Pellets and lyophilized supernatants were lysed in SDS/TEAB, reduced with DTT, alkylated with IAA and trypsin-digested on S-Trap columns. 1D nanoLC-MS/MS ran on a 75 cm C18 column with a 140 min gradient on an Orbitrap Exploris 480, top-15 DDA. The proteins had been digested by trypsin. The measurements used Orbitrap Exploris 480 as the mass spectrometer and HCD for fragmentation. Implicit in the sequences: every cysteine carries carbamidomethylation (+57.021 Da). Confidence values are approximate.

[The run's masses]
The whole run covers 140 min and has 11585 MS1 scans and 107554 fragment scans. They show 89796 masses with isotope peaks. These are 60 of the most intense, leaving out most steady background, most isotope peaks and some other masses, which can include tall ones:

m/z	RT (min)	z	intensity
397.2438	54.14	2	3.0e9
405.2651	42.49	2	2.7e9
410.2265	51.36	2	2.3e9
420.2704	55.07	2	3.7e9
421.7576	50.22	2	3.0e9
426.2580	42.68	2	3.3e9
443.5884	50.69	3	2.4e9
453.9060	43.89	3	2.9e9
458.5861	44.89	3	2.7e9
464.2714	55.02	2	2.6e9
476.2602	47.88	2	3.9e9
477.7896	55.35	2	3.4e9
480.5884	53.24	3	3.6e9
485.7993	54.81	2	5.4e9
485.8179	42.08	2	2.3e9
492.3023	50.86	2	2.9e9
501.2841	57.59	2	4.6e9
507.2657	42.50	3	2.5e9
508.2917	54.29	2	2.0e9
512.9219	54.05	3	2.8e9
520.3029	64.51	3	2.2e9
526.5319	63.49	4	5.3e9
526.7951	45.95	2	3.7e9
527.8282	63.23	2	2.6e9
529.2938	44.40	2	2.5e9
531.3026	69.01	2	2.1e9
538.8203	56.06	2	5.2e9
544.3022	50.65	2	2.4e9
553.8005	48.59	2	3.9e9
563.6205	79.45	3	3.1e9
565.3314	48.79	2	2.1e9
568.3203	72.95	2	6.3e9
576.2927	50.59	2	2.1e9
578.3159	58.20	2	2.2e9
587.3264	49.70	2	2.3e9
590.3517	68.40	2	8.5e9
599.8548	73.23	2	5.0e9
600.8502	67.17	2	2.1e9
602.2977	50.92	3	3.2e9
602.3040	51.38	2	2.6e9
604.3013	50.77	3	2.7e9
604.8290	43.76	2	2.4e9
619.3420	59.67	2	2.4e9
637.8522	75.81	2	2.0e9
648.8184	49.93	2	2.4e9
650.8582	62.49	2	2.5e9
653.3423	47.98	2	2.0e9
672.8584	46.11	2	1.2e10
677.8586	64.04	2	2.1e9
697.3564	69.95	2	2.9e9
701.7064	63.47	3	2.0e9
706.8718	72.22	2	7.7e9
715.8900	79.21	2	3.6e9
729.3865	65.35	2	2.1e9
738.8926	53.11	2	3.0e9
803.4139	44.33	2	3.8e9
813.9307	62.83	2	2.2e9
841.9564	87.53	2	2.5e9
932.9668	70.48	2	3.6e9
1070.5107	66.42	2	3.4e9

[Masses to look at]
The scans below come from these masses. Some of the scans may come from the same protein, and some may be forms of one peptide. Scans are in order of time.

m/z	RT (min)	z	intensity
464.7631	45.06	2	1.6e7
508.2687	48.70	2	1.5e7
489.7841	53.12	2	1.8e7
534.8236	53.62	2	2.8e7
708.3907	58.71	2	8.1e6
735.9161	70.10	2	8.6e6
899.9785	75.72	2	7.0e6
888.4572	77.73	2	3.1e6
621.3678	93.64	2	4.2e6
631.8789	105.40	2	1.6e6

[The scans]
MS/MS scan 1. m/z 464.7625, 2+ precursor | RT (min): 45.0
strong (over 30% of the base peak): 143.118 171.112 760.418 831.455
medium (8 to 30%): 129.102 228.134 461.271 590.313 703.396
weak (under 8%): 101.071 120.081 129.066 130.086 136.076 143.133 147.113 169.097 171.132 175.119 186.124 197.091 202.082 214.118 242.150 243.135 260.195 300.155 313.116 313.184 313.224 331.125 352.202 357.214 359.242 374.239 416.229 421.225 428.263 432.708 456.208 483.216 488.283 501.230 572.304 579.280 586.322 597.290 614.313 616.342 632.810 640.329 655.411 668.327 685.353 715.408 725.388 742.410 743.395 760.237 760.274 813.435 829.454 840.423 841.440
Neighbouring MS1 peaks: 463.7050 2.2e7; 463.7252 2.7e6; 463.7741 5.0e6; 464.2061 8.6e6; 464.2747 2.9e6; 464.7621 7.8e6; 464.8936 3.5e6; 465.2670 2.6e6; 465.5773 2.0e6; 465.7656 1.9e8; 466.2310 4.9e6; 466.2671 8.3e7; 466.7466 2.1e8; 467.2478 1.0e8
Best hit: VNVQEAIR
How sure: 90%
Lower-ranked matches: -
From: Alpha-2-macroglobulin (DWX27_17335, A0AAQ0LKN6, Bacteroides intestinalis)
Ions assigned:
  101.071 Q immonium
  175.119 y1
  186.124 a2
  197.091 b2-NH3
  214.118 b2
  313.184 b3
  359.242 y3
  488.283 y4
  616.342 y5
  715.408 y6
  829.454 y7

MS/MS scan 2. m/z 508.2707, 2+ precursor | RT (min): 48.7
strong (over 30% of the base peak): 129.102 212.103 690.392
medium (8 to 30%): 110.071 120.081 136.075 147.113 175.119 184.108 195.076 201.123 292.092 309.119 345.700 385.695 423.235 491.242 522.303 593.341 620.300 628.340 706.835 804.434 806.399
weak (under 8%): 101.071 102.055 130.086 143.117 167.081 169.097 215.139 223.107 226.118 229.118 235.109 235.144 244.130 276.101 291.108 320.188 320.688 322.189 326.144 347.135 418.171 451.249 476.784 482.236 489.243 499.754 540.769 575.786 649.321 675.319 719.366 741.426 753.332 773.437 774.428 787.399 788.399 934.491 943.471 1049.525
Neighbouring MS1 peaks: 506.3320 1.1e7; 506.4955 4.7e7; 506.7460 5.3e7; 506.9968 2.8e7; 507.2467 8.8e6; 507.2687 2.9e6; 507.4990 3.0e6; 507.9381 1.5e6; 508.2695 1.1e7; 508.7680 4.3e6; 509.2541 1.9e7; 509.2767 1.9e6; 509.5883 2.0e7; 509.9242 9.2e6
Best hit: NPNPAVTFR
How sure: 99%
Lower-ranked matches: -
From: Alpha-2-macroglobulin (DWX27_17335, A0AAQ0LKN6, Bacteroides intestinalis)
Ions assigned:
  120.081 F immonium
  169.097 internal-PA
  175.119 y1
  184.108 a2
  195.076 b2-NH3
  201.123 internal-VT
  212.103 b2
  309.119 b3-NH3
  322.189 y2
  326.144 b3
  345.700 y6++
  423.235 y3
  451.249 y8++
  499.754 prec-NH3++
  522.303 y4
  593.341 y5
  690.392 y6
  804.434 y7
Probable second peptide in the scan: IDFTDKSVTENTR/3 at m/z 509.25, with b2 229.118, y5 620.300, y6 719.366, y7 806.399, y8 934.491, y9 1049.525

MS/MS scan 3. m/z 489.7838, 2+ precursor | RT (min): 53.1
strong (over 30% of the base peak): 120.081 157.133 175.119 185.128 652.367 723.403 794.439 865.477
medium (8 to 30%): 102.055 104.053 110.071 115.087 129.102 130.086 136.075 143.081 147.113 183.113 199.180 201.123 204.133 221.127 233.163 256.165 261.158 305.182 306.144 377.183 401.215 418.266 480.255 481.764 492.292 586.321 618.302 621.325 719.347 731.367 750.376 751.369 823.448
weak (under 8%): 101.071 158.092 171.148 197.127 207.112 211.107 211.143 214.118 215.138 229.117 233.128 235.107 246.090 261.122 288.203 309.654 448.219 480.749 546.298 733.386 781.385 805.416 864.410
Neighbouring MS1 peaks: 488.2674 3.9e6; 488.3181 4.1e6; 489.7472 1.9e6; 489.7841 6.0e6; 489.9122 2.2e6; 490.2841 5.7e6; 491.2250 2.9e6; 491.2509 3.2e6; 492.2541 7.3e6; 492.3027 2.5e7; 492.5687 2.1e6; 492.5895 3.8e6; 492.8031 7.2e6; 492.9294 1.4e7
Best hit: LAAAYALTGK
How sure: 99%
Lower-ranked matches: -
From: Alpha-2-macroglobulin (DWX27_17335, A0AAQ0LKN6, Bacteroides intestinalis)
Ions assigned:
  115.087 internal-AA-CO
  129.102 y1-H2O
  130.086 y1-NH3
  136.075 Y immonium
  143.081 internal-AA
  147.113 y1
  157.133 a2
  185.128 b2
  197.127 internal-LT-H2O
  204.133 y2
  207.112 internal-AY-CO
  214.118 internal-AAA
  215.138 internal-LT
  235.107 internal-AY
  256.165 b3
  305.182 y3
  306.144 internal-AAY
  377.183 internal-AAAY
  418.266 y4
  652.367 y6
  723.403 y7
  794.439 y8
  865.477 y9

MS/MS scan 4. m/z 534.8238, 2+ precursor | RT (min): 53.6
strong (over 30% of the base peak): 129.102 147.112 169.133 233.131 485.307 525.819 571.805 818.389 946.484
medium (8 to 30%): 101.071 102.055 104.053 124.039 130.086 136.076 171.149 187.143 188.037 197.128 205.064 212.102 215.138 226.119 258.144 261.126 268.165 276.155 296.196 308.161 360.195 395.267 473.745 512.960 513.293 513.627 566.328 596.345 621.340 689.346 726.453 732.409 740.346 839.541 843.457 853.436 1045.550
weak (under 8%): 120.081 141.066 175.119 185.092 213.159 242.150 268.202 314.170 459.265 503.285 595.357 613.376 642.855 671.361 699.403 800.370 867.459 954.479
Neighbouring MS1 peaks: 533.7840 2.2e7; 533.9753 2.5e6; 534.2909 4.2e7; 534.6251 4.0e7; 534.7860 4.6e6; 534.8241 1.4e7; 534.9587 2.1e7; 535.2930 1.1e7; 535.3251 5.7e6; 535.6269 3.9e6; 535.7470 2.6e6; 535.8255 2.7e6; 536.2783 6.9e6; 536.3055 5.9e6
Best hit: QTILQPQIK
How sure: 99%
Lower-ranked matches: -
From: Alpha-2-macroglobulin (DWX27_17335, A0AAQ0LKN6, Bacteroides intestinalis)
Ions assigned:
  101.071 a1
  129.102 y1-H2O
  130.086 y1-NH3
  147.112 y1
  212.102 b2-H2O
  485.307 y4
  525.819 prec-H2O++
  566.328 b5-H2O
  596.345 y5-NH3
  613.376 y5
  726.453 y6
  839.541 y7
Probable second peptide in the scan: M(ox)IVVPVKEGENIEK/3 at m/z 534.29, with b2 261.126, y2 276.155, b3 360.195, b4 459.265, y4 503.285, y6 689.346, y7 818.389, y8 946.484, y9 1045.550

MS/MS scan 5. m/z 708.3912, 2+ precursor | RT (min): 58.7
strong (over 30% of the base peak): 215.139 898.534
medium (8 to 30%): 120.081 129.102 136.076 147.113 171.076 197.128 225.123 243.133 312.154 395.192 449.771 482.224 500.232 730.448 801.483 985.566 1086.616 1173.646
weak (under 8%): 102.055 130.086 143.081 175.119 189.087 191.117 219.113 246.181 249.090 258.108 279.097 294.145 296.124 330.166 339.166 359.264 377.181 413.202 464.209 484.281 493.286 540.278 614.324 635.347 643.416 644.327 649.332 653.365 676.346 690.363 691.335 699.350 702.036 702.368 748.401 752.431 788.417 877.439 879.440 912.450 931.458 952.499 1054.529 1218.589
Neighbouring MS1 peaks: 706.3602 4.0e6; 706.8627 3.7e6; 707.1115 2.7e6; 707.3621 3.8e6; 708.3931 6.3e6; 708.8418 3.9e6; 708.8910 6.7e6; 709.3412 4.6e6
Best hit: ELSTSPASGNIIVK
How sure: 99%
Lower-ranked matches: -
From: Alpha-2-macroglobulin (DWX27_17335, A0AAQ0LKN6, Bacteroides intestinalis)
Ions assigned:
  102.055 a1
  129.102 y1-H2O
  130.086 y1-NH3
  147.113 y1
  171.076 internal-ST-H2O
  189.087 internal-ST
  215.139 a2
  225.123 b2-H2O
  243.133 b2
  246.181 y2
  312.154 b3-H2O
  330.166 b3
  359.264 y3
  413.202 b4-H2O
  449.771 y9++
  484.281 y10-H2O++
  493.286 y10++
  500.232 b5-H2O
  540.278 internal-PASGNI
  643.416 y6
  730.448 y7
  801.483 y8
  898.534 y9
  985.566 y10
  1086.616 y11
  1173.646 y12

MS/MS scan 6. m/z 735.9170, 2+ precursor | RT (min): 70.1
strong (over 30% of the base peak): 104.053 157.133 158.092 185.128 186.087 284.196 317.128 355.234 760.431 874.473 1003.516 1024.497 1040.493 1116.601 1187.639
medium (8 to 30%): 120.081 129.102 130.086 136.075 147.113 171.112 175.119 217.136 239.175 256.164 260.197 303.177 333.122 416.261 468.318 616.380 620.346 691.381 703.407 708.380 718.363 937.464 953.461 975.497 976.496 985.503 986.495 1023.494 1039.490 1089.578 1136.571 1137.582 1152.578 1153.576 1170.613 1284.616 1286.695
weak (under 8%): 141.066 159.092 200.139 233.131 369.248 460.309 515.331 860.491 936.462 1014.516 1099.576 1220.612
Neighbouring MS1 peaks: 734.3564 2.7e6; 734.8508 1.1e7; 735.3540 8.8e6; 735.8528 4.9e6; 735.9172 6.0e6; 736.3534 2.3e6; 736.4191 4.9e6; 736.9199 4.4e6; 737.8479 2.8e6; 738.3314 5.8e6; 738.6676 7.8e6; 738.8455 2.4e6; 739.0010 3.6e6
Best hit: ALVALENGSTVLQR
How sure: 99%
Lower-ranked matches: -
From: Alpha-2-macroglobulin (DWX27_17335, A0AAQ0LKN6, Bacteroides intestinalis)
Ions assigned:
  157.133 a2
  158.092 y1-NH3
  171.112 internal-VA
  175.119 y1
  185.128 b2
  284.196 b3
  303.177 y2
  355.234 b4
  416.261 y3
  468.318 b5
  515.331 y4
  616.380 y5
  703.407 y6
  760.431 y7
  874.473 y8
  985.503 y9-H2O
  986.495 y9-NH3
  1003.516 y9
  1099.576 y10-NH3
  1116.601 y10
  1170.613 y11-NH3
  1187.639 y11
  1286.695 y12
Probable second peptide in the scan: NAM(ox)LSNMACSLIK/2 at m/z 734.85, with y1 147.113, b2 186.087, y2 260.197, b3 333.122, y4 460.309, y5 620.346, y6 691.381, y8 936.462, y9 1023.494

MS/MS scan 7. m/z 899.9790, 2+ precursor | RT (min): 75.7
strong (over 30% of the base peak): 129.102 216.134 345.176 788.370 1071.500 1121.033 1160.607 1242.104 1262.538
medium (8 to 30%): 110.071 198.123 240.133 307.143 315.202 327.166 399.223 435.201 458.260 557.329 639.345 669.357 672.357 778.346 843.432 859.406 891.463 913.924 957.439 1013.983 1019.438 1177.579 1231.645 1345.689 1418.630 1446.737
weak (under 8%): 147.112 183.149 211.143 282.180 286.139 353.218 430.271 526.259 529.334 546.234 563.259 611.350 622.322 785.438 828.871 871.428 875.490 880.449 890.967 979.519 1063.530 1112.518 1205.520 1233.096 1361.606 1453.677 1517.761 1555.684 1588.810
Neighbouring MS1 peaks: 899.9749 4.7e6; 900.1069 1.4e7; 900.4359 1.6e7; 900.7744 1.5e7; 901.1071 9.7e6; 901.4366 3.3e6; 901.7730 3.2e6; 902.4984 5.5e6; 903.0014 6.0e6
Best hit: LPAATNAPGMLNATLTSR
How sure: 90%
Lower-ranked matches: -
From: Alpha-2-macroglobulin (DWX27_17335, A0AAQ0LKN6, Bacteroides intestinalis)
Ions assigned:
  183.149 a2
  211.143 b2
  282.180 b3
  353.218 b4
  611.350 a7
  622.322 b7-NH3
  639.345 b7
  843.432 y17++
  875.490 y8
  890.967 prec-H2O++
  891.463 prec-NH3++
  1160.607 y11
  1231.645 y12
  1345.689 y13
  1446.737 y14
  1517.761 y15
  1588.810 y16
Probable second peptide in the scan: SKEIVDISGLTHGVGWCAPQQGACK/3 at m/z 900.11, with y1 147.112, b2 216.134, y2 307.143, b3 345.176, y4 435.201, b4 458.260, b5 557.329, y5 563.259, b6 672.357, b7 785.438, y7 788.370, y8 859.406, y9 1019.438, y10 1205.520, y11 1262.538, y12 1361.606, y13 1418.630, y14 1555.684

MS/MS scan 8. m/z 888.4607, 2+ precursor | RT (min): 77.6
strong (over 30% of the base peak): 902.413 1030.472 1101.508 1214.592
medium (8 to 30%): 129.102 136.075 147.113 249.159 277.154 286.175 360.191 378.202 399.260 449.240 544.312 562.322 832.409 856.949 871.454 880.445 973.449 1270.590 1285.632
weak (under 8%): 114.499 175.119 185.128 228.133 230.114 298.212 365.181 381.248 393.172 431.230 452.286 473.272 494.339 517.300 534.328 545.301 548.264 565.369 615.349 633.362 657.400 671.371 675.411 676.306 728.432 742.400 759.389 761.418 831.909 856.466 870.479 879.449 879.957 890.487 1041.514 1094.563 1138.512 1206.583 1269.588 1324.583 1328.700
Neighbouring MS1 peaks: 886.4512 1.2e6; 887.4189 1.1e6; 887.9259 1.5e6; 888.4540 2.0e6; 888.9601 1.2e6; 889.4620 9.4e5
Best hit: LYTLALAGAPEQGAMNR
How sure: 99%
Lower-ranked matches: -
From: Alpha-2-macroglobulin (DWX27_17335, A0AAQ0LKN6, Bacteroides intestinalis)
Ions assigned:
  136.075 Y immonium
  175.119 y1
  185.128 internal-LA
  249.159 a2
  277.154 b2
  286.175 internal-TLA
  298.212 internal-LAL
  360.191 b3-H2O
  378.202 b3
  399.260 internal-TLAL
  449.240 internal-YTLA
  473.272 b4-H2O
  534.328 a5
  544.312 b5-H2O
  548.264 y5
  562.322 b5
  657.400 b6-H2O
  675.411 b6
  728.432 b7-H2O
  831.909 y16++
  832.409 y16++ 13C
  879.449 prec-H2O++
  879.957 prec-H2O++ 13C
  902.413 y8
  973.449 y9
  1030.472 y10
  1101.508 y11
  1214.592 y12
  1285.632 y13

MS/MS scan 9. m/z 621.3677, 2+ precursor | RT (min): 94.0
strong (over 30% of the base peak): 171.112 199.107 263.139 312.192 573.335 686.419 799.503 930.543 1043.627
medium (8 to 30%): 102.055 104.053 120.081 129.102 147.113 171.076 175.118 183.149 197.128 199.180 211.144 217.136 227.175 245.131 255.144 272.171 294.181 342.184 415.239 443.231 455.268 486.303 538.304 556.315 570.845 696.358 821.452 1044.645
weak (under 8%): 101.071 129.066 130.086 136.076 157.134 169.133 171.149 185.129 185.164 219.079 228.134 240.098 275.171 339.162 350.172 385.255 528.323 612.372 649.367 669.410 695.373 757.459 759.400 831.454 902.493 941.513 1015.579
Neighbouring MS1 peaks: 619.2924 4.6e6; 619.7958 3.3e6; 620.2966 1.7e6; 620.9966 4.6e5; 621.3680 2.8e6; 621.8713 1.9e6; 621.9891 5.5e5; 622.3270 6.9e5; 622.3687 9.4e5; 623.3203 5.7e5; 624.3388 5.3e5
Best hit: TPLMLLSTLPR
How sure: 99%
Lower-ranked matches: -
From: Alpha-2-macroglobulin (DWX27_17335, A0AAQ0LKN6, Bacteroides intestinalis)
Ions assigned:
  104.053 M immonium
  171.112 a2
  175.118 y1
  183.149 internal-PL-CO
  199.107 b2
  199.180 internal-LL-CO
  211.144 internal-PL
  217.136 internal-LM-CO
  227.175 internal-LL
  245.131 internal-LM
  255.144 y2-NH3
  272.171 y2
  294.181 b3-H2O
  312.192 b3
  342.184 internal-PLM
  385.255 y3
  415.239 a4
  443.231 b4
  455.268 internal-PLML
  486.303 y4
  528.323 a5
  538.304 b5-H2O
  556.315 b5
  570.845 y10++
  573.335 y5
  686.419 y6
  799.503 y7
  930.543 y8
  1043.627 y9

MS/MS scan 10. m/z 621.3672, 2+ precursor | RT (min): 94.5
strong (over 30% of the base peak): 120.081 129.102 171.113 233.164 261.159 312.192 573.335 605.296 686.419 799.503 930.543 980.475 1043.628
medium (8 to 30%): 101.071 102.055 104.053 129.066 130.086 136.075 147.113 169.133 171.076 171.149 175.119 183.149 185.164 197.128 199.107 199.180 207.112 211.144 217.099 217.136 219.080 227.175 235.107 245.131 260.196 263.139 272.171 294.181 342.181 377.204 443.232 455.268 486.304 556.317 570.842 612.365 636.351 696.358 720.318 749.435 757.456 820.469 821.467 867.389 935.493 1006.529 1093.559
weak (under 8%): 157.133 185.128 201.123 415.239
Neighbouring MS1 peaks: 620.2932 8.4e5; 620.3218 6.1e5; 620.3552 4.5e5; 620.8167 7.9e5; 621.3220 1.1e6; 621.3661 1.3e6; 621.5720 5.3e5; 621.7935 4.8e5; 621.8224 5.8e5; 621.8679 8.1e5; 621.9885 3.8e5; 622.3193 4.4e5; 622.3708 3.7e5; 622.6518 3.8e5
Same precursor as scan 9 and at about the same time. Recurring here: scan 9's y2, y4, y5, y6, y7, y8, y9 and y10++.
Best hit: TPLMLLSTLPR
How sure: 99%
Lower-ranked matches: -
From: Alpha-2-macroglobulin (DWX27_17335, A0AAQ0LKN6, Bacteroides intestinalis)
Ions assigned:
  104.053 M immonium
  171.113 a2
  175.119 y1
  199.107 b2
  272.171 y2
  294.181 b3-H2O
  312.192 b3
  342.181 internal-PLM
  415.239 a4
  443.232 b4
  455.268 internal-PLML
  486.304 y4
  556.317 b5
  570.842 y10++
  573.335 y5
  612.365 prec-H2O++
  686.419 y6
  799.503 y7
  930.543 y8
  1043.628 y9

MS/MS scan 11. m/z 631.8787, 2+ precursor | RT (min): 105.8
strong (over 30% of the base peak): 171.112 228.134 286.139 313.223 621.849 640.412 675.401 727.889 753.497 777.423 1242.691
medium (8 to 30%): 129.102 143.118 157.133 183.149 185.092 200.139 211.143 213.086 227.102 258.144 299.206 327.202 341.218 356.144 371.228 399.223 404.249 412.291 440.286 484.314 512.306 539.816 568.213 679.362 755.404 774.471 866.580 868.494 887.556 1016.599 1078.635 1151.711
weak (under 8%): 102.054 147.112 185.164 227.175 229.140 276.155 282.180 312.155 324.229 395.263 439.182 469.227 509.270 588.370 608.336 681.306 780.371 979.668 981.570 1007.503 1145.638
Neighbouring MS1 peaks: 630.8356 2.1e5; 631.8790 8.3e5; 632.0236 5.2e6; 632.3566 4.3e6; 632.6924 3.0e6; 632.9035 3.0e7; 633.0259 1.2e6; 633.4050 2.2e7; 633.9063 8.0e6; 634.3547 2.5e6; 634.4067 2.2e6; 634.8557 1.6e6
Best hit: ALPLLFVSQFK
How sure: 90%
Lower-ranked matches: -
From: Alpha-2-macroglobulin (DWX27_17335, A0AAQ0LKN6, Bacteroides intestinalis)
Ions assigned:
  129.102 y1-H2O
  147.112 y1
  157.133 a2
  282.180 b3
  395.263 b4
  509.270 y4
  539.816 y9++
  608.336 y5
  755.404 y6
  868.494 y7
  981.570 y8
  1078.635 y9
Probable second peptide in the scan: LGGIVPDPEEIVSALKEK/3 at m/z 632.02, with b2 171.112, b3 228.134, y2 276.155, b4 341.218, y3 404.249, b5 440.286, y5 588.370, y6 675.401, y7 774.471, y8 887.556, b10 1007.503, y9 1016.599, y10 1145.638, y11 1242.691

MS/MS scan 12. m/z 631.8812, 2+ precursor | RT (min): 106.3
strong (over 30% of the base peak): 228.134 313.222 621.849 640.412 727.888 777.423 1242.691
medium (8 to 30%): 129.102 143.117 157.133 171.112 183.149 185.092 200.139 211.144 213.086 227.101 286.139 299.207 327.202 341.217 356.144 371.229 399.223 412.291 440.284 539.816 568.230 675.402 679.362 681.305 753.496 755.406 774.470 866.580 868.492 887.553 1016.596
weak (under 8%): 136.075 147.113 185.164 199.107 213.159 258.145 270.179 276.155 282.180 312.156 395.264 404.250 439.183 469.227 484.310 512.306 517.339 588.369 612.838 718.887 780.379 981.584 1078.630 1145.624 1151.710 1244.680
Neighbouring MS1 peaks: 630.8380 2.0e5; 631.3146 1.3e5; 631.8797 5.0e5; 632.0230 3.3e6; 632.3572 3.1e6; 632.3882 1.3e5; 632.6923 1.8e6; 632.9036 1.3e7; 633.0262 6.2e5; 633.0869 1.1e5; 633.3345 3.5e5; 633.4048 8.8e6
The same precursor as scan 11 and at about the same time. Shared peaks include scan 11's b3, b4, y1, y6, y7, y8, y9 and y9++.
Best hit: ALPLLFVSQFK
How sure: 90%
Lower-ranked matches: -
From: Alpha-2-macroglobulin (DWX27_17335, A0AAQ0LKN6, Bacteroides intestinalis)
Ions assigned:
  129.102 y1-H2O
  147.113 y1
  157.133 a2
  282.180 b3
  395.264 b4
  539.816 y9++
  755.406 y6
  868.492 y7
  981.584 y8
  1078.630 y9
Probable second peptide in the scan: LGGIVPDPEEIVSALKEK/3 at m/z 632.02, with b2 171.112, b3 228.134, y2 276.155, b4 341.217, y3 404.250, b5 440.284, y5 588.369, y6 675.402, y7 774.470, y8 887.553, y9 1016.596, y11 1242.691

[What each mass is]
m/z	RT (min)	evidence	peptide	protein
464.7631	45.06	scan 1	VNVQEAIR	Alpha-2-macroglobulin (A0AAQ0LKN6)
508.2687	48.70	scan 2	NPNPAVTFR	Alpha-2-macroglobulin (A0AAQ0LKN6)
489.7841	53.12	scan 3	LAAAYALTGK	Alpha-2-macroglobulin (A0AAQ0LKN6)
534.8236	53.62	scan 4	QTILQPQIK	Alpha-2-macroglobulin (A0AAQ0LKN6)
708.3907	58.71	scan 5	ELSTSPASGNIIVK	Alpha-2-macroglobulin (A0AAQ0LKN6)
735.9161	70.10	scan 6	ALVALENGSTVLQR	Alpha-2-macroglobulin (A0AAQ0LKN6)
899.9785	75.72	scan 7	LPAATNAPGMLNATLTSR	Alpha-2-macroglobulin (A0AAQ0LKN6)
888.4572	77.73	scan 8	LYTLALAGAPEQGAMNR	Alpha-2-macroglobulin (A0AAQ0LKN6)
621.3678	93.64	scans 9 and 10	TPLMLLSTLPR	Alpha-2-macroglobulin (A0AAQ0LKN6)
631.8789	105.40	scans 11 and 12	ALPLLFVSQFK	Alpha-2-macroglobulin (A0AAQ0LKN6)

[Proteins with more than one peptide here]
- Scans 1, 2, 3, 4, 5, 6, 7, 8, 9, 10, 11 and 12: 10 peptides of Alpha-2-macroglobulin (DWX27_17335, A0AAQ0LKN6, Bacteroides intestinalis). These scans cover residues 829-846, 1031-1044, 1102-1110, 1260-1270, 1361-1369, 1430-1440, 1452-1459, 1543-1559, 1574-1583 and 1695-1708 of its 1872 residues.